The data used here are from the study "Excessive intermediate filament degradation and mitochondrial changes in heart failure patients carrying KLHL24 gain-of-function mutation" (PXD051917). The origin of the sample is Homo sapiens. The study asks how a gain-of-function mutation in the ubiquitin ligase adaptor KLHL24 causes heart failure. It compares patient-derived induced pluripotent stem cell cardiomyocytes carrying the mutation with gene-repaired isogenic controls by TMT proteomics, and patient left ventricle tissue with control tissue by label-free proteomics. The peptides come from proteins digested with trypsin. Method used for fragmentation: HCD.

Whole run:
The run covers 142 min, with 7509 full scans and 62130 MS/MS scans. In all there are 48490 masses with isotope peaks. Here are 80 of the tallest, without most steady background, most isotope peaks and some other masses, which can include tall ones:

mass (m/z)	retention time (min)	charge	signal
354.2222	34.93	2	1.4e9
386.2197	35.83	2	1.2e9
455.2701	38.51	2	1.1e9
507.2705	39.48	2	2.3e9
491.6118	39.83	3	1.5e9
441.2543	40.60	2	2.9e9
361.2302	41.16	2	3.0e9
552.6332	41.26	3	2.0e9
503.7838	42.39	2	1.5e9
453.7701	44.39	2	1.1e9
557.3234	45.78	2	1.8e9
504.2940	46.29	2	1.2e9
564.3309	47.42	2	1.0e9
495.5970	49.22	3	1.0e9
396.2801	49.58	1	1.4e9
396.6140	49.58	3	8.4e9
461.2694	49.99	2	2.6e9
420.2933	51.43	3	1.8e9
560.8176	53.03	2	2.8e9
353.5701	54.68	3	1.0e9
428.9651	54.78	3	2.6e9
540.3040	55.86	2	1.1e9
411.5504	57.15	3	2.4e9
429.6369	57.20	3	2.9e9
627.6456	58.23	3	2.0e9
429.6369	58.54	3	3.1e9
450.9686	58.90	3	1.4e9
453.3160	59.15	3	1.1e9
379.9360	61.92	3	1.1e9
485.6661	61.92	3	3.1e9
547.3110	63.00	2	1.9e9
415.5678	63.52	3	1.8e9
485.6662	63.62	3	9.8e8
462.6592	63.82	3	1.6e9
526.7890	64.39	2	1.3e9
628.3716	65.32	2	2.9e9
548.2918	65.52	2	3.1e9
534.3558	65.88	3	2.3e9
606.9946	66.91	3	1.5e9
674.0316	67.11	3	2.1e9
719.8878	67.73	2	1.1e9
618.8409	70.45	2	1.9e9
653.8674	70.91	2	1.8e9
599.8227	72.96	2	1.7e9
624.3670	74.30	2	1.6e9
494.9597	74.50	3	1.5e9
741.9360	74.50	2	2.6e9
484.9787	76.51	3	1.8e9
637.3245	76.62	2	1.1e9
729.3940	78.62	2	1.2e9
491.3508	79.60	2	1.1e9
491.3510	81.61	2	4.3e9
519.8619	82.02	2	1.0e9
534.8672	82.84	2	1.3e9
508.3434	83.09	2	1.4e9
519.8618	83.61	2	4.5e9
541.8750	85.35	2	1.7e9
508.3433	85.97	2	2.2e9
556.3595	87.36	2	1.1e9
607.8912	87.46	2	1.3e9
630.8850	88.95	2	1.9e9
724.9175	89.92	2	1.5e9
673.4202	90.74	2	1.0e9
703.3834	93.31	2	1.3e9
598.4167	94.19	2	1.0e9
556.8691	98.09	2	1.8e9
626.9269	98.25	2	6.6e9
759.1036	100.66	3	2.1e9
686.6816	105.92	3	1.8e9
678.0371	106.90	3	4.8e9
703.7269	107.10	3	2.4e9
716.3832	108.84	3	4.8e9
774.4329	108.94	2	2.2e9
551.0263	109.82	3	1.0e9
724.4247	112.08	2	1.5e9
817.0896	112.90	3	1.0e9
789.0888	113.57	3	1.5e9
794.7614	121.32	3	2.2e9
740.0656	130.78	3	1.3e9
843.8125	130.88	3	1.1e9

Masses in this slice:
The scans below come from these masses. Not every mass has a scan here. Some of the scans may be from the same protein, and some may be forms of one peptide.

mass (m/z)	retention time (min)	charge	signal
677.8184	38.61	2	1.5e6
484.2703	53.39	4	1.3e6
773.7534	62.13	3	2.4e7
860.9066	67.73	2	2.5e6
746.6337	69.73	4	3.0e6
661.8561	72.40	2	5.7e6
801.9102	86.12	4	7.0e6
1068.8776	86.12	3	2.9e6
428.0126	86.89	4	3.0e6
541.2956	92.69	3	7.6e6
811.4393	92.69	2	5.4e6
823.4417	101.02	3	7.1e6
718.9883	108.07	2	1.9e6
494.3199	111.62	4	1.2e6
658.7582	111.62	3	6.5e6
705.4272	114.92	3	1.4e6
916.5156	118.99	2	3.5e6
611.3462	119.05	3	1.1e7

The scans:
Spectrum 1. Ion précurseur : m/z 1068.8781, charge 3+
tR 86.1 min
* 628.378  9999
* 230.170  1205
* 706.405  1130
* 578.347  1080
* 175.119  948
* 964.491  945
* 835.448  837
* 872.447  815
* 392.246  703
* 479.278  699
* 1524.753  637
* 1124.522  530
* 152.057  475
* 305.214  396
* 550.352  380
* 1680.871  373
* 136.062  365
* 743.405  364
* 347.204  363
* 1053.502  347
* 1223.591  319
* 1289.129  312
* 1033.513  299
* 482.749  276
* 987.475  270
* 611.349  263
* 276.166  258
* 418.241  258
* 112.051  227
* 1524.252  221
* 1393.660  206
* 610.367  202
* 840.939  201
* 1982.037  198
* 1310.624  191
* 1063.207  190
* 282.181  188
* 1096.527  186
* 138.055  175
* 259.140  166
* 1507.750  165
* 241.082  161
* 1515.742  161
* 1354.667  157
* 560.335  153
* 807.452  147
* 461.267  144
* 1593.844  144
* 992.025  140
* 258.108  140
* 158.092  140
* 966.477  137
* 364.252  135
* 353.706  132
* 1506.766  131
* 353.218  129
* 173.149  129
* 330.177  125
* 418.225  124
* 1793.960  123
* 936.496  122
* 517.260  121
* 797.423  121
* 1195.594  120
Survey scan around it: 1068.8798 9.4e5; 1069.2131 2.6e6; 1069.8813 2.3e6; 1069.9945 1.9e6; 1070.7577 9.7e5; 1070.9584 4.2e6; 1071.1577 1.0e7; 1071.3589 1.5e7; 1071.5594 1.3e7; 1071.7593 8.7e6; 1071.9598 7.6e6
Best candidate: (tmtpro)-SSVQEEC(cam)VSTISSSK(tmtpro)DEDPLAATR (99%)
Protein: tRNA methyltransferase 10 homolog C (TRMT10C, Q7L0Y3)
Identified fragments:
628.378,y6
706.405,b4
578.347,b3
175.119,y1
964.491,b6
835.448,b5
872.447,y8
392.246,b1
479.278,b2
1524.753,b11
1124.522,b7
305.214,cleaved tag
550.352,a3
1680.871,y13
743.405,y7
347.204,y3
1223.591,b8
1289.129,b18²⁺
987.475,y9
611.349,y6-NH3
276.166,y2
418.241,y4
1393.660,b10-H2O
610.367,y6-H2O
840.939,y13²⁺
1982.037,y16
1310.624,b9
1063.207,p-NH3³⁺
282.181,int. PLA
1096.527,a7
259.140,y2-NH3
1354.667,y22-H2O²⁺
560.335,b3-H2O
807.452,a5
461.267,b2-H2O
1593.844,y12
258.108,int. QE
158.092,y1-NH3
364.252,a1
353.218,int. PLAA
330.177,y3-NH3
1793.960,y14
936.496,a6
797.423,y12²⁺
1195.594,a8

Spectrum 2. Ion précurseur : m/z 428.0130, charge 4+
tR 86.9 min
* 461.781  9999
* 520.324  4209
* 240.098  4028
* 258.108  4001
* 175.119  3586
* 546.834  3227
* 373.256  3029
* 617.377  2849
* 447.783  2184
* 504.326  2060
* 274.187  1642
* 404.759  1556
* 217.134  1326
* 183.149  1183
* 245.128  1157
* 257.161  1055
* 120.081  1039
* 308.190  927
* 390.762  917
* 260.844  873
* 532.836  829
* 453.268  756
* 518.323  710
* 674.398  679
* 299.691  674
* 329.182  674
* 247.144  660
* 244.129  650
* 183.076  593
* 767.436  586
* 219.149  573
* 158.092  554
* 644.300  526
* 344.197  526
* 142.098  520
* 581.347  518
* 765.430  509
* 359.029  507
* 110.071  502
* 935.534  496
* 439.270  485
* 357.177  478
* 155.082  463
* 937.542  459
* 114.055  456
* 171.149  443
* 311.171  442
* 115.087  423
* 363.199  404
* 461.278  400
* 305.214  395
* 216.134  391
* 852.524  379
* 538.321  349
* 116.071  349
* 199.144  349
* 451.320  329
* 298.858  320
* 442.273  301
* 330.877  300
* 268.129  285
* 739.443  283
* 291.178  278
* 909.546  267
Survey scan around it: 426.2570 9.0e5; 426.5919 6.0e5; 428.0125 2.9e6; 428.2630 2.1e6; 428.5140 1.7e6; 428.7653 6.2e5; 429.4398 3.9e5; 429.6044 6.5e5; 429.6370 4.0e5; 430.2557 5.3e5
Best candidate: (tmtpro)-HRPLNLGPFVVR (99%)
Protein: Large ribosomal subunit protein uL1m (MRPL1, Q9BYD6)
Identified fragments:
461.781,b5²⁺
520.324,y4
175.119,y1
546.834,b7²⁺
373.256,y3
617.377,y5
274.187,y2
404.759,b4²⁺
217.134,int. PF-CO
245.128,int. PF
257.161,y2-NH3
120.081,immonium F
308.190,b5³⁺
453.268,b5-NH3²⁺
518.323,b6²⁺
674.398,y6
299.691,b2²⁺
247.144,int. FV
219.149,int. FV-CO
158.092,y1-NH3
344.197,int. PFV
581.347,b2-NH3
110.071,immonium H
155.082,int. GP
171.149,int. VV-CO
305.214,cleaved tag
538.321,b7-NH3²⁺
199.144,int. VV
442.273,b1
291.178,b2-NH3²⁺

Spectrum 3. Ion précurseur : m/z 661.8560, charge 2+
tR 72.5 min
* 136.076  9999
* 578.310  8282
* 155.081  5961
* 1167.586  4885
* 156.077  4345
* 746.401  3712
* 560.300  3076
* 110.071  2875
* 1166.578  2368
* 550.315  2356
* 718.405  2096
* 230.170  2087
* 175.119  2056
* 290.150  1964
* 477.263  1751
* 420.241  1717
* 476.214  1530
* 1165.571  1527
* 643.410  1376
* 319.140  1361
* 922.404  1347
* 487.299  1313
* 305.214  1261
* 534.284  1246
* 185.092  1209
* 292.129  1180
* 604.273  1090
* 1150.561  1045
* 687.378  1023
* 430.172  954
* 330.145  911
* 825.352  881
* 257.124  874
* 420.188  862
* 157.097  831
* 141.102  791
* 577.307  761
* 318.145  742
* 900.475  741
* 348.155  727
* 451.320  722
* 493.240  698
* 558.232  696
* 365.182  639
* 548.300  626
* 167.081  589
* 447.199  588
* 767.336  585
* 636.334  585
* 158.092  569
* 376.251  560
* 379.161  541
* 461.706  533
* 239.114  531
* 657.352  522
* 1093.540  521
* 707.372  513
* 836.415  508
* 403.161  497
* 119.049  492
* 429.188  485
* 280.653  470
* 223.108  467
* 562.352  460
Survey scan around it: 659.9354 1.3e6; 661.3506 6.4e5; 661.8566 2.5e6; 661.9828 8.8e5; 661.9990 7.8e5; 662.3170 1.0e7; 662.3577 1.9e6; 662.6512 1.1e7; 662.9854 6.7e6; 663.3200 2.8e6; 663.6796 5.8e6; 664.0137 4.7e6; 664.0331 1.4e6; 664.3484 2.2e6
Best candidate: (tmtpro)-AMEAEAAGLR (90%)
Protein: Myosin-14 (MYH14, Q7Z406)
Identified fragments:
175.119,y1
487.299,y5
305.214,cleaved tag
687.378,y7
636.334,b3
158.092,y1-NH3
376.251,b1
707.372,b4
836.415,b5
Looks chimeric with: (tmtpro)-DGTPAPGYPSYQQYH, 3+, precursor 662.32. Ions: y1 156.077, y2 319.140, y3 447.199, b2 477.263, b3 578.310, b5 746.401, y6 825.352, b7 900.475, y7 922.404

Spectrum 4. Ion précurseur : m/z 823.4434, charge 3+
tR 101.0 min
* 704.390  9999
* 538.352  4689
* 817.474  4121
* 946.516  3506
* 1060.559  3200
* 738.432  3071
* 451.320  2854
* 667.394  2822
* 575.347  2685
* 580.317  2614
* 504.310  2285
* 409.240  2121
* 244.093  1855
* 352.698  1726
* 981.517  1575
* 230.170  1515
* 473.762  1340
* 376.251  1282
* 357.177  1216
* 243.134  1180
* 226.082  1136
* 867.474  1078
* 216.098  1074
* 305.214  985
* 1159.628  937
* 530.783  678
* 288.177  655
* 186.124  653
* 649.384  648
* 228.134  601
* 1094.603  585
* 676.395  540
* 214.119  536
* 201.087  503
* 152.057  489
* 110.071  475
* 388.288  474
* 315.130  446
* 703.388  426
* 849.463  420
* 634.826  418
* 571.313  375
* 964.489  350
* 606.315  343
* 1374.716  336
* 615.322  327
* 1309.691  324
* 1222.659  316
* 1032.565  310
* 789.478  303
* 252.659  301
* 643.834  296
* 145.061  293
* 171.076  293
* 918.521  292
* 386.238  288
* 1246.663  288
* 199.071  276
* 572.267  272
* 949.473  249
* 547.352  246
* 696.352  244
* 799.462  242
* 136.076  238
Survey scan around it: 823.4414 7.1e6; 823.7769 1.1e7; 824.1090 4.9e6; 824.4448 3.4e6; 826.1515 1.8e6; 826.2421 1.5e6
Best candidate: (tmtpro)-AQAELENVSGALNEAESK(tmtpro) (99%)
Protein: Myosin-14 (MYH14, Q7Z406)
Identified fragments:
704.390,b4
538.352,y2
817.474,b5
946.516,b6
1060.559,b7
738.432,y4
451.320,y1
667.394,y3
575.347,b3
504.310,b2
244.093,int. EN
981.517,y6
376.251,b1
357.177,int. LEN
243.134,int. EL
226.082,int. EN-H2O
867.474,y5
216.098,int. SGA
305.214,cleaved tag
1159.628,b8
186.124,int. NV-CO
649.384,y3-H2O
228.134,int. LN
1094.603,y7
676.395,a4
214.119,int. NV
201.087,int. AE
315.130,int. NEA
849.463,y5-H2O
964.489,y6-NH3
1374.716,b11
1309.691,y10
1222.659,y9
1032.565,a7
789.478,a5
145.061,int. SG
918.521,a6
1246.663,b9
547.352,a3
799.462,b5-H2O

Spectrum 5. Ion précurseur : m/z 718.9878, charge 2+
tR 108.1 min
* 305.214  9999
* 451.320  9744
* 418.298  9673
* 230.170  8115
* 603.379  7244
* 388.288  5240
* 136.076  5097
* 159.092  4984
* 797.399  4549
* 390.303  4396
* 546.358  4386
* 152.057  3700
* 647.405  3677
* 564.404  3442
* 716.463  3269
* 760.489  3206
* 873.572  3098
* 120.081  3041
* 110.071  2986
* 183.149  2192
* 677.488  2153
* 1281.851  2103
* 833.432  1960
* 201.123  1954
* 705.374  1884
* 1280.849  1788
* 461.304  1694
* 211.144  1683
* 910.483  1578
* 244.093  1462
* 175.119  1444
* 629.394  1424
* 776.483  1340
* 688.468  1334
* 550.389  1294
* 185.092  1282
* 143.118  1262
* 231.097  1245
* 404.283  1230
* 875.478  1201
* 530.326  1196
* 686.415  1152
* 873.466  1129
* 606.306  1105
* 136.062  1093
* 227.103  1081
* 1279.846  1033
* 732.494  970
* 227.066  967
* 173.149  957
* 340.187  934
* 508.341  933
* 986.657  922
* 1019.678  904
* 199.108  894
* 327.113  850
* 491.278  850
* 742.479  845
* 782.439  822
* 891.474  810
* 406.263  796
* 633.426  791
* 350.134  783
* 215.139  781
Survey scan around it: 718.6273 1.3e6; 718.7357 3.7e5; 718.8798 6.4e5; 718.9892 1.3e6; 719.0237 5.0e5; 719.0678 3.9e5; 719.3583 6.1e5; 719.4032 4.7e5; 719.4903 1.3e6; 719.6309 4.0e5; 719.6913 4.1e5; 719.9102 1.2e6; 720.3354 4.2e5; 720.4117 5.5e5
Best candidate: (tmtpro)-IQTIILK(tmtpro) (99%)
Protein: Tumor necrosis factor receptor superfamily member 6 (FAS, P25445)
Identified fragments:
305.214,cleaved tag
451.320,y1
418.298,b1
390.303,a1
546.358,b2
647.405,b3
564.404,y2
760.489,b4
873.572,b5
677.488,y3
629.394,b3-H2O
732.494,a4
986.657,b6
1019.678,y6
742.479,b4-H2O

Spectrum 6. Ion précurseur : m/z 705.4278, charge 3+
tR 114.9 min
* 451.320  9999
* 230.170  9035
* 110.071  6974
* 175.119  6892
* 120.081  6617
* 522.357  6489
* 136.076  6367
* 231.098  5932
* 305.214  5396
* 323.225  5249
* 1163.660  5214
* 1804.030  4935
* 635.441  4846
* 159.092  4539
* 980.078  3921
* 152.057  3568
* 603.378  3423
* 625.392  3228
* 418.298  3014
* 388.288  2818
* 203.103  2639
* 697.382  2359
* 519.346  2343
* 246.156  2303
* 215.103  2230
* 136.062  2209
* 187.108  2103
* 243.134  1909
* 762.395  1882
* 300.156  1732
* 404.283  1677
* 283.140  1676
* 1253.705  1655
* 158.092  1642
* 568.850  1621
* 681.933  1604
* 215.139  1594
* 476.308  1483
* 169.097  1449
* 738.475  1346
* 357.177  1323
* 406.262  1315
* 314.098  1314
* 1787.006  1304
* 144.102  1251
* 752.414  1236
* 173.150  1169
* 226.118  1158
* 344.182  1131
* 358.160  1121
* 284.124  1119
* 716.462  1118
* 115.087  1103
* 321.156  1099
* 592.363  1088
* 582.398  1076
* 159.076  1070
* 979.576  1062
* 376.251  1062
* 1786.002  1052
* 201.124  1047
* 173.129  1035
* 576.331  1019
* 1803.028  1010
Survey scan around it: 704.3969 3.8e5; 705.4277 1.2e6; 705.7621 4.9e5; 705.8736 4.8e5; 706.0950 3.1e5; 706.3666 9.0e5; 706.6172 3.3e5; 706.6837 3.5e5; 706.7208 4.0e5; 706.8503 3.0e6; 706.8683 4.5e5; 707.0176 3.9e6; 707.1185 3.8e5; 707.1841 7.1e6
Best candidate: (tmtpro)-K(tmtpro)VDGQLLLMAVYR (99%)
Protein: Secreted frizzled-related protein 5 (SFRP5, Q5T4F7)
Identified fragments:
175.119,y1
136.076,immonium Y
305.214,cleaved tag
1163.660,y10
625.392,b6²⁺
158.092,y1-NH3
568.850,b5²⁺
681.933,b7²⁺
476.308,b3²⁺
738.475,b8²⁺
752.414,y6
321.156,y2-NH3

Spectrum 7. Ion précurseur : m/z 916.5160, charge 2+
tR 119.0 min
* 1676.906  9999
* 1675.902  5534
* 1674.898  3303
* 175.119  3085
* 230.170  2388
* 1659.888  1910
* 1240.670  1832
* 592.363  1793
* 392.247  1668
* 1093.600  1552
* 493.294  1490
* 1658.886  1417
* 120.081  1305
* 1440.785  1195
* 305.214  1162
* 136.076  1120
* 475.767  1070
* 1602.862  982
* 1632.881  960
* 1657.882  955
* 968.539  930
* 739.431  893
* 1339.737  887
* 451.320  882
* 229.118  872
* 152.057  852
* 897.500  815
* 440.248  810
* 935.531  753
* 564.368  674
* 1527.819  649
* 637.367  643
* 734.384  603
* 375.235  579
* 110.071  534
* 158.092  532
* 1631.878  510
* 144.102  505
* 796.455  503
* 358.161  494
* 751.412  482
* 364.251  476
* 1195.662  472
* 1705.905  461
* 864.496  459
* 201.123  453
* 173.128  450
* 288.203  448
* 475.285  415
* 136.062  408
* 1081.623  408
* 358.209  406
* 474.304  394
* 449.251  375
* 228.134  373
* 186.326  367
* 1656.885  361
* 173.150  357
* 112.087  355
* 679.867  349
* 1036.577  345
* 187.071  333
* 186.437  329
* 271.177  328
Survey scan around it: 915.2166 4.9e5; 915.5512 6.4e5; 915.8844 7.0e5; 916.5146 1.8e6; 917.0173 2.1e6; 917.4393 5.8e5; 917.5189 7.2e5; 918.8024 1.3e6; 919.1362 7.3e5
Best candidate: (tmtpro)-STVFGTALNYVSLR (99%)
Protein: Lanosterol synthase (LSS, P48449)
Identified fragments:
175.119,y1
1240.670,y11
592.363,b3
392.247,b1
1093.600,y10
493.294,b2
120.081,immonium F
1440.785,y13
305.214,cleaved tag
136.076,immonium Y
968.539,b7
739.431,b4
1339.737,y12
897.500,b6
935.531,y8
564.368,a3
637.367,y5
734.384,y6-NH3
375.235,y3
158.092,y1-NH3
796.455,b5
751.412,y6
364.251,a1
1195.662,b9
864.496,y7
201.123,int. TV
173.128,int. TV-CO
288.203,y2
475.285,b2-H2O
1081.623,b8
358.209,y3-NH3
474.304,y4
228.134,int. LN
112.087,immonium R-NH3
1036.577,y9
271.177,y2-NH3

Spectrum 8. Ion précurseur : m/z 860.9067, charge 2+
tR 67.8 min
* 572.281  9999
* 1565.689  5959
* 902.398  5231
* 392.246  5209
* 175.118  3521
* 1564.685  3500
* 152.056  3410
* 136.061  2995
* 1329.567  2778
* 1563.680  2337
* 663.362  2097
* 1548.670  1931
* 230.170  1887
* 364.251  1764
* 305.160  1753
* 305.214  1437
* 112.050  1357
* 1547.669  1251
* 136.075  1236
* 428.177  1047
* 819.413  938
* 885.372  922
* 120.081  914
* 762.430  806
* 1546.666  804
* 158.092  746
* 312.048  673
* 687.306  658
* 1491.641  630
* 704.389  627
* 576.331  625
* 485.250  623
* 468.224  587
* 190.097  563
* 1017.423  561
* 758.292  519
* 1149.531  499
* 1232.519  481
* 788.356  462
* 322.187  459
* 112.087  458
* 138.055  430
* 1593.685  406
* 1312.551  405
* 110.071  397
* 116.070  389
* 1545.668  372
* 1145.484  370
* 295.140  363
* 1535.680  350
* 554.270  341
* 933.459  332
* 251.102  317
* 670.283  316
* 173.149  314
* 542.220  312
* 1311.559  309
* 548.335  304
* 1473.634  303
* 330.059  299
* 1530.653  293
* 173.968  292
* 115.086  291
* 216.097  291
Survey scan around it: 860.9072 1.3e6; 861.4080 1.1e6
Best candidate: (tmtpro)-SPSQDNTDSYFR (99%)
Protein: Ras GTPase-activating protein nGAP (RASAL2, Q9UJF2)
Identified fragments:
572.281,y4
902.398,y7
392.246,b1
175.118,y1
1329.567,y11
364.251,a1
305.160,y2-NH3
305.214,cleaved tag
136.075,immonium Y
428.177,int. PSQD
819.413,b5
885.372,y7-NH3
120.081,immonium F
158.092,y1-NH3
687.306,y5
704.389,b4
576.331,b3
485.250,y3
468.224,y3-NH3
1017.423,y8
1149.531,b8
1232.519,y10
788.356,y6
322.187,y2
112.087,immonium R-NH3
1312.551,y11-NH3
1145.484,y9
554.270,y4-H2O
933.459,b6
251.102,int. SY
670.283,y5-NH3
542.220,int. PSQDN
1311.559,y11-H2O
548.335,a3
216.097,int. SQ

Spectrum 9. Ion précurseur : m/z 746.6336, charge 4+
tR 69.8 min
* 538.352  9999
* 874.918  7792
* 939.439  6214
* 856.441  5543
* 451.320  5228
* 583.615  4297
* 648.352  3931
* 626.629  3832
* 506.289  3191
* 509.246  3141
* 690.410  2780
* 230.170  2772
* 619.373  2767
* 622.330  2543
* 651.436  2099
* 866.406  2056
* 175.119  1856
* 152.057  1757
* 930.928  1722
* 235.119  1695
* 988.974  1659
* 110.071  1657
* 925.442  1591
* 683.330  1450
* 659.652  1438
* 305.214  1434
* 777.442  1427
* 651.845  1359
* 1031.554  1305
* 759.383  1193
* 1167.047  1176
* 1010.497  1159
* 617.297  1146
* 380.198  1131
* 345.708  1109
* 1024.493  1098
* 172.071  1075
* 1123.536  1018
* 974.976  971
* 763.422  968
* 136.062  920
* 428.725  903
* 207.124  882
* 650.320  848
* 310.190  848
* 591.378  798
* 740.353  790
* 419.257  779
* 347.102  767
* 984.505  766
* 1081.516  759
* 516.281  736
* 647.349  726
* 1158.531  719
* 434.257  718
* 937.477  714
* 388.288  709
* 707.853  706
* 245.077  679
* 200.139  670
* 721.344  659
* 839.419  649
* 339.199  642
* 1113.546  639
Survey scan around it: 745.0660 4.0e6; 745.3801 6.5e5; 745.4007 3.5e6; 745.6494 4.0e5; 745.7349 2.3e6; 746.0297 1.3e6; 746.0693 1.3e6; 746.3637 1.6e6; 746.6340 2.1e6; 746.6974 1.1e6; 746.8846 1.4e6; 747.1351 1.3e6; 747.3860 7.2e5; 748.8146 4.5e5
Best candidate: (tmtpro)-RQAQQDRDEMADEVANGNLSK(tmtpro) (99%)
Protein: Myosin-14 (MYH14, Q7Z406)
Identified fragments:
538.352,y2
874.918,b12²⁺
939.439,b13²⁺
451.320,y1
583.615,b12³⁺
626.629,b13³⁺
651.436,y3
866.406,b12-NH3²⁺
930.928,b13-NH3²⁺
988.974,b14²⁺
683.330,b15³⁺
659.652,b14³⁺
305.214,cleaved tag
651.845,b8²⁺
1031.554,b6
1167.047,b18²⁺
1024.493,b15²⁺
172.071,int. NG
740.353,b17³⁺
1081.516,b16²⁺
516.281,b6²⁺
1158.531,b18-NH3²⁺
707.853,b9-NH3²⁺
245.077,int. DE
721.344,b16³⁺
Looks chimeric with: (tmtpro)-NSIASC(cam)ADEQPHIGNYR, 3+, precursor 746.03. Ions: y1 175.119, b2 506.289, y4 509.246, b3 619.373, y5 622.330, b4 690.410, b5 777.442, y7 856.441, b6 937.477, y8 984.505, y9 1113.546, b8 1123.536

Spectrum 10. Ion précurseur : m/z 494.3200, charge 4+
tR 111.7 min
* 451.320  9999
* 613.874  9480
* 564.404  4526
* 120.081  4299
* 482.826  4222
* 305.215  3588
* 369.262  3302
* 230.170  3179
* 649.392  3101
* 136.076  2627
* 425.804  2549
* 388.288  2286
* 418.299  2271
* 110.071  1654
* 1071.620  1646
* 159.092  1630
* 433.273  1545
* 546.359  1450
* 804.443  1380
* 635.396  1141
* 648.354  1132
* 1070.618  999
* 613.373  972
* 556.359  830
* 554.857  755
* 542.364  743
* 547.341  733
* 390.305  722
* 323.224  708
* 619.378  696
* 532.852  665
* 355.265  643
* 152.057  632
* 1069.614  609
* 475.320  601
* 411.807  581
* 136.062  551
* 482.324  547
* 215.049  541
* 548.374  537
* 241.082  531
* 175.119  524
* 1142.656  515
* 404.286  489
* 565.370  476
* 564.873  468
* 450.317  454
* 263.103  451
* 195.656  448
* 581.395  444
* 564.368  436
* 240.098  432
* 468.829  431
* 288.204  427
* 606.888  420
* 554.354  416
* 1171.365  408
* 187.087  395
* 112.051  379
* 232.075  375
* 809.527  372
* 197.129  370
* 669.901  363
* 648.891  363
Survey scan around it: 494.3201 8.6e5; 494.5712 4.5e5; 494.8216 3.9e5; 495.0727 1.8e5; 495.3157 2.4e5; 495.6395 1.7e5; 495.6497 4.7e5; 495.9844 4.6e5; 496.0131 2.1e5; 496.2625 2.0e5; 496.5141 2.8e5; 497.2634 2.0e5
Best candidate: (tmtpro)-K(tmtpro)INFDALLK(tmtpro) (99%)
Protein: Bax inhibitor 1 (TMBIM6, P55061)
Identified fragments:
451.320,y1
613.874,b5²⁺
564.404,y2
120.081,immonium F
482.826,b3²⁺
305.215,cleaved tag
369.262,b1²⁺
649.392,b6²⁺
425.804,b2²⁺
556.359,b4²⁺
619.378,y8²⁺
263.103,int. FD

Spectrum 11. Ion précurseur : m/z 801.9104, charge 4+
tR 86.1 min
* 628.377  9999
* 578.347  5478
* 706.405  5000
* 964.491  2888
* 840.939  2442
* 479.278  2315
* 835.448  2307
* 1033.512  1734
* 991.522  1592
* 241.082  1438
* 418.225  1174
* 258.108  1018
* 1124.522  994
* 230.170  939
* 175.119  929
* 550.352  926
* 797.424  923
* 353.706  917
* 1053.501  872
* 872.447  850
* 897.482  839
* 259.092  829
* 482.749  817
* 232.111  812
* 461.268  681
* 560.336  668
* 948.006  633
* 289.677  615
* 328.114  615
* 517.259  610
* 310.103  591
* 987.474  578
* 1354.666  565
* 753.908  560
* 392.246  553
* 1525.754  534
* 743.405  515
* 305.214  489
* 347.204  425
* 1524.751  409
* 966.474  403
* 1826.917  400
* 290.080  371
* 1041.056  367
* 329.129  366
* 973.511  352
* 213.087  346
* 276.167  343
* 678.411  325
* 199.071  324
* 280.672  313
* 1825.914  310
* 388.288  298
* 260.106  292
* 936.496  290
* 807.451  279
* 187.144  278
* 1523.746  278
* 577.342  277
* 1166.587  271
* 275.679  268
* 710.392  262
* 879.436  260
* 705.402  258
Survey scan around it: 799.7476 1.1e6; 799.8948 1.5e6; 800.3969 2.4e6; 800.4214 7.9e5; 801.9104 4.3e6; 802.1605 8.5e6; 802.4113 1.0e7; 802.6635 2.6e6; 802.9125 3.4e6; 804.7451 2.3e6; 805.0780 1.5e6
Same neutral mass as scan 1, in a different charge state and at about the same time. Recurring here: that scan's y2, y3, y6, y7, y8, y9, y12²⁺ and y13²⁺.
Best candidate: (tmtpro)-SSVQEEC(cam)VSTISSSK(tmtpro)DEDPLAATR (99%)
Protein: tRNA methyltransferase 10 homolog C (TRMT10C, Q7L0Y3)
Identified fragments:
628.377,y6
578.347,b3
706.405,b4
964.491,b6
840.939,y13²⁺
479.278,b2
835.448,b5
991.522,y16²⁺
241.082,int. EE-H2O
258.108,int. QE
1124.522,b7
175.119,y1
550.352,a3
797.424,y12²⁺
872.447,y8
897.482,y14²⁺
259.092,int. EE
232.111,int. C(cam)V-CO
461.268,b2-H2O
560.336,b3-H2O
948.006,y15²⁺
987.474,y9
1354.666,y22-H2O²⁺
753.908,y11²⁺
392.246,b1
1525.754,b11 13C
743.405,y7
305.214,cleaved tag
347.204,y3
1524.751,b11
290.080,int. EC(cam)
1041.056,y17²⁺
213.087,int. DP
276.167,y2
678.411,a4
260.106,int. C(cam)V
936.496,a6
807.451,a5
710.392,y10²⁺

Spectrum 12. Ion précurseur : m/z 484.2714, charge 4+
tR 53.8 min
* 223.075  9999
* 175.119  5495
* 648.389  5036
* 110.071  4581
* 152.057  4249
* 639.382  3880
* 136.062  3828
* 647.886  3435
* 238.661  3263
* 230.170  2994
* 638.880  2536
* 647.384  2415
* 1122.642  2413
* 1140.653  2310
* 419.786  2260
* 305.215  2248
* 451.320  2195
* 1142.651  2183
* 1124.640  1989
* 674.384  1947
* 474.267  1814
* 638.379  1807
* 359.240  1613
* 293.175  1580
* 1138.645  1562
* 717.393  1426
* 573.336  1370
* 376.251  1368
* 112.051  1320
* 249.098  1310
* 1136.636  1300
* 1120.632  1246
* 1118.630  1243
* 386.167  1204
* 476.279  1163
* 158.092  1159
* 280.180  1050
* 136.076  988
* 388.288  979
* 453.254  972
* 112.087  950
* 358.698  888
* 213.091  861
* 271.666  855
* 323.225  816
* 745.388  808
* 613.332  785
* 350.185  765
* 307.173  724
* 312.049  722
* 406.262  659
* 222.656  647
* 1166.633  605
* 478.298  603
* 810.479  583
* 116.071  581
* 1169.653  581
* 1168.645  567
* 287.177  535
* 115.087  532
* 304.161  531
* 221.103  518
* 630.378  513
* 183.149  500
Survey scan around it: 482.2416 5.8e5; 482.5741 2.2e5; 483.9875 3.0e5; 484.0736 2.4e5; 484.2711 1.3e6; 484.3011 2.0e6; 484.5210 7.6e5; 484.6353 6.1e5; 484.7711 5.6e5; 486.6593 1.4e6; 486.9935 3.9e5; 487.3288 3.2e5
Best candidate: (tmtpro)-NGHEIK(tmtpro)VDEER (90%)
Protein: Large ribosomal subunit protein uL1m (MRPL1, Q9BYD6)
Identified fragments:
175.119,y1
110.071,immonium H
305.215,cleaved tag
476.279,b2
158.092,y1-NH3
112.087,immonium R-NH3
613.332,b3
307.173,b3²⁺
304.161,y2

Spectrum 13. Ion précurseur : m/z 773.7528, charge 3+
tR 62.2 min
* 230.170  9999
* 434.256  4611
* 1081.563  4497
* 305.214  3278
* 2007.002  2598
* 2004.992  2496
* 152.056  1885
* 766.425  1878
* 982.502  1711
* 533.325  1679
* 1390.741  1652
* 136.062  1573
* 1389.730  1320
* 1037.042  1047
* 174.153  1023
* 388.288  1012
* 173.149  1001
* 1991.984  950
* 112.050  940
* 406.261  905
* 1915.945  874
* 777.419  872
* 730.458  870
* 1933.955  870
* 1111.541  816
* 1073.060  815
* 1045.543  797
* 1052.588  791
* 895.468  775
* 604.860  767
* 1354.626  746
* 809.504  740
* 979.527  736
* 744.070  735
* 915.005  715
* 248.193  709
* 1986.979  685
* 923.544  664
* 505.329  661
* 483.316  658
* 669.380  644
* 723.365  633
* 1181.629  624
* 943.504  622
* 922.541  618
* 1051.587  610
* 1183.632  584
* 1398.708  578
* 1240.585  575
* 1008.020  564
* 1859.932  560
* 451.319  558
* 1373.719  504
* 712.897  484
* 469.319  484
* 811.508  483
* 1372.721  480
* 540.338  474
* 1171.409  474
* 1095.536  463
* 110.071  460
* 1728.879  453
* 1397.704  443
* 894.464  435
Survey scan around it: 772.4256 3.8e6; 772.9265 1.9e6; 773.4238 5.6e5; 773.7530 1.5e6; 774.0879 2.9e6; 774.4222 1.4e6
Best candidate: (tmtpro)-EVK(tmtpro)NEESEK(tmtpro)EDA (99%)
Protein: Large ribosomal subunit protein uL1m (MRPL1, Q9BYD6)
Identified fragments:
434.256,b1
305.214,cleaved tag
766.425,y4
982.502,y6
533.325,b2
406.261,a1
777.419,b8²⁺
1111.541,y7
895.468,y5
604.860,b5²⁺
1354.626,y9
505.329,a2
483.316,b3²⁺
669.380,b6²⁺
943.504,y11²⁺
1240.585,y8
712.897,b7²⁺
540.338,b4²⁺

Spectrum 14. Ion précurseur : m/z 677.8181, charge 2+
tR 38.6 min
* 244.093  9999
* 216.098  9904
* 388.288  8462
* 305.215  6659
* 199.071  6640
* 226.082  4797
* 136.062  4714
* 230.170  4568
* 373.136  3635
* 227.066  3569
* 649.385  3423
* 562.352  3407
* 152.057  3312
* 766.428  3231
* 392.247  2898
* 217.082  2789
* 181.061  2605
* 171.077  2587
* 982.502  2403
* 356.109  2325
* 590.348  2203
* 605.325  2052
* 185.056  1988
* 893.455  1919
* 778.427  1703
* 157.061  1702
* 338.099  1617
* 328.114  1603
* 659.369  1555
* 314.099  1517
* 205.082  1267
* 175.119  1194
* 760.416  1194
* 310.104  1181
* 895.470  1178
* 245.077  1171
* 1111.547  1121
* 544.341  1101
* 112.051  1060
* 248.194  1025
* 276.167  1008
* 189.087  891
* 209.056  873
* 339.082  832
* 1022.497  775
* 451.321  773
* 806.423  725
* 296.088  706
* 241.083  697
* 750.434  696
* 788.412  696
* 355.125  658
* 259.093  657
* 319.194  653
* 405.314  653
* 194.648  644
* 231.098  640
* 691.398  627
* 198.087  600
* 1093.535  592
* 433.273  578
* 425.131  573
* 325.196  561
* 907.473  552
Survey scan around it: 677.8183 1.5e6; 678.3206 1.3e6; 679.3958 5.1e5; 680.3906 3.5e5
Compared with scan 13, the neutral mass is about 964.61 Da lighter. Recurring here: scan 13's y4, y5, y6 and y7.
Best candidate: NEESEK(tmtpro)EDA (99%)
Protein: Large ribosomal subunit protein uL1m (MRPL1, Q9BYD6)
Identified fragments:
244.093,b2
216.098,a2
305.215,cleaved tag
226.082,b2-H2O
373.136,b3
227.066,b2-NH3
649.385,int. SEK(tmtpro)
766.428,y4
982.502,y6
356.109,b3-NH3
778.427,int. ESEK(tmtpro)
205.082,y2
895.470,y5
1111.547,y7
806.423,int. EK(tmtpro)ED
355.125,b3-H2O
691.398,int. EK(tmtpro)E
1093.535,y7-H2O

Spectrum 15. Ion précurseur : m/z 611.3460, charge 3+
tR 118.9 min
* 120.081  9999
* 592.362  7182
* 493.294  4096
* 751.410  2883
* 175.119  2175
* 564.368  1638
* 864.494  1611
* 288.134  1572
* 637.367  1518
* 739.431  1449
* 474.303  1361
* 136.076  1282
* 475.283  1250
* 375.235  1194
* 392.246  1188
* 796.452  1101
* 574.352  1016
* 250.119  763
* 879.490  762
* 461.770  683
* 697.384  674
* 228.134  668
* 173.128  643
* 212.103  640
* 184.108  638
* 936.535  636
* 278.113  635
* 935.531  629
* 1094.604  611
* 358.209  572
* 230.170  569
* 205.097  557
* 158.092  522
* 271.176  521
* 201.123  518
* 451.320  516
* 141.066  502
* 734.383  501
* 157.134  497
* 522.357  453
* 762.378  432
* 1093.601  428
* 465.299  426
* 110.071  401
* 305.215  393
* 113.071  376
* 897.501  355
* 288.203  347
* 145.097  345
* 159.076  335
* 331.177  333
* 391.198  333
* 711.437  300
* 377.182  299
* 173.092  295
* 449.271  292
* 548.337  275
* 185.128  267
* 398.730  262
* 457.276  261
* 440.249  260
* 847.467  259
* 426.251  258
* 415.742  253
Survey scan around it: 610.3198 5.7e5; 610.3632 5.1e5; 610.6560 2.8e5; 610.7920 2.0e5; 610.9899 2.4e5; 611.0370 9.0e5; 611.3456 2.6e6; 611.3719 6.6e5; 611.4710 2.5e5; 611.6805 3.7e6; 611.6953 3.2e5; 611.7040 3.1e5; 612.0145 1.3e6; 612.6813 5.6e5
Same neutral mass as scan 7, in a different charge state and at about the same time. Shared peaks include scan 7's y2, y3, y4, y5, y6, y7, y8 and y10.
Best candidate: (tmtpro)-STVFGTALNYVSLR (99%)
Protein: Lanosterol synthase (LSS, P48449)
Identified fragments:
120.081,immonium F
592.362,b3
493.294,b2
751.410,y6
175.119,y1
564.368,a3
864.494,y7
637.367,y5
739.431,b4
474.303,y4
136.076,immonium Y
475.283,b2-H2O
375.235,y3
392.246,b1
796.452,b5
574.352,b3-H2O
250.119,int. NY-CO
879.490,b6-H2O
228.134,int. LN
173.128,int. TV-CO
936.535,y8 13C
278.113,int. NY
935.531,y8
358.209,y3-NH3
205.097,int. FG
158.092,y1-NH3
271.176,y2-NH3
201.123,int. TV
141.066,int. GT-H2O
734.383,y6-NH3
157.134,int. AL-CO
1093.601,y10
465.299,a2
305.215,cleaved tag
897.501,b6
288.203,y2
145.097,int. TA-CO
159.076,int. GT
391.198,int. LNY
711.437,a4
377.182,int. NYV
173.092,int. TA
185.128,int. AL
457.276,y4-NH3
847.467,y7-NH3

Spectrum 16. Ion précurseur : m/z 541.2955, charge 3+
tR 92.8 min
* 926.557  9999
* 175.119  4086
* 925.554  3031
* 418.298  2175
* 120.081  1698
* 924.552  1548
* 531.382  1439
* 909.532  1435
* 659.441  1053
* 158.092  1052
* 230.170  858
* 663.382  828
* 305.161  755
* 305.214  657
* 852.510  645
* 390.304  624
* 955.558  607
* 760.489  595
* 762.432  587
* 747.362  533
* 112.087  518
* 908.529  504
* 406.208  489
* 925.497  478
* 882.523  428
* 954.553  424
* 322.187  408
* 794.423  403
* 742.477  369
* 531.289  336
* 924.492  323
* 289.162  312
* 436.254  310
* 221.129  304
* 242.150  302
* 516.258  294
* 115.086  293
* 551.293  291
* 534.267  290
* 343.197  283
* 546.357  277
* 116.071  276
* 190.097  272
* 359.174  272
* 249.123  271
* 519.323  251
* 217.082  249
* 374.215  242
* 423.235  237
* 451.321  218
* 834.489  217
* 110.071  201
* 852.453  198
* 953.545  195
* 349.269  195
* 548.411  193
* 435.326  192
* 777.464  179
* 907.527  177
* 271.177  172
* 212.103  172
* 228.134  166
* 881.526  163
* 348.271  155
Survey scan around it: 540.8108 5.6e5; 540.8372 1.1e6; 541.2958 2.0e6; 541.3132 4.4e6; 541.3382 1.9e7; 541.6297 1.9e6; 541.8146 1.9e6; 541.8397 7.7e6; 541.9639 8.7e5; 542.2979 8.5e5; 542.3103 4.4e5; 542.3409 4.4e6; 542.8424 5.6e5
Best candidate: (tmtpro)-LQTDISELENR (99%)
Protein: Leucine zipper transcription factor-like protein 1 (LZTFL1, Q9NQ48)
Identified fragments:
175.119,y1
418.298,b1
158.092,y1-NH3
305.214,cleaved tag
390.304,a1
762.432,b4
747.362,y6
112.087,immonium R-NH3
531.289,y4
289.162,y2
546.357,b2

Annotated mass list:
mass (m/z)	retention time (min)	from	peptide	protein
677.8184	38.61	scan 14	NEESEK(tmtpro)EDA	MRPL1
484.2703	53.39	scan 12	(tmtpro)-NGHEIK(tmtpro)VDEER	MRPL1
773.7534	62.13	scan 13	(tmtpro)-EVK(tmtpro)NEESEK(tmtpro)EDA	MRPL1
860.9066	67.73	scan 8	(tmtpro)-SPSQDNTDSYFR	RASAL2
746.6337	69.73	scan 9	(tmtpro)-RQAQQDRDEMADEVANGNLSK(tmtpro)	MYH14
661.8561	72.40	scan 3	(tmtpro)-AMEAEAAGLR	MYH14
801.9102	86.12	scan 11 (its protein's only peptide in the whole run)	(tmtpro)-SSVQEEC(cam)VSTISSSK(tmtpro)DEDPLAATR	TRMT10C (rests on one peptide)
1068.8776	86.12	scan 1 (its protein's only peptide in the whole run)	(tmtpro)-SSVQEEC(cam)VSTISSSK(tmtpro)DEDPLAATR	TRMT10C (rests on one peptide)
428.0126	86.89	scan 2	(tmtpro)-HRPLNLGPFVVR	MRPL1
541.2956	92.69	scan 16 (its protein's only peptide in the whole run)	(tmtpro)-LQTDISELENR	LZTFL1 (rests on one peptide)
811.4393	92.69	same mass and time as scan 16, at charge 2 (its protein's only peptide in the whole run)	(tmtpro)-LQTDISELENR	LZTFL1 (rests on one peptide)
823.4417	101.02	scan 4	(tmtpro)-AQAELENVSGALNEAESK(tmtpro)	MYH14
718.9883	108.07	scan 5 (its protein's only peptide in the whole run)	(tmtpro)-IQTIILK(tmtpro)	FAS (rests on one peptide)
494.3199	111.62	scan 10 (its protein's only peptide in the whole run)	(tmtpro)-K(tmtpro)INFDALLK(tmtpro)	TMBIM6 (rests on one peptide)
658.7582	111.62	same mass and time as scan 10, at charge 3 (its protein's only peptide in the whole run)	(tmtpro)-K(tmtpro)INFDALLK(tmtpro)	TMBIM6 (rests on one peptide)
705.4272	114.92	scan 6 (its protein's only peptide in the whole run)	(tmtpro)-K(tmtpro)VDGQLLLMAVYR	SFRP5 (rests on one peptide)
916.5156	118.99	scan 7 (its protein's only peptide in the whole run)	(tmtpro)-STVFGTALNYVSLR	LSS (rests on one peptide)
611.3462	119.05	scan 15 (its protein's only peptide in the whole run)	(tmtpro)-STVFGTALNYVSLR	LSS (rests on one peptide)

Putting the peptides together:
- Scans 2, 12, 13 and 14: 4 peptides of Large ribosomal subunit protein uL1m (MRPL1, Q9BYD6). These scans cover residues 239-249, 281-292 and 314-325 of its 325 residues.
- Scans 3, 4 and 9: 3 peptides of Myosin-14 (MYH14, Q7Z406). These scans cover residues 1302-1319, 1357-1366 and 1721-1741 of its 1995 residues.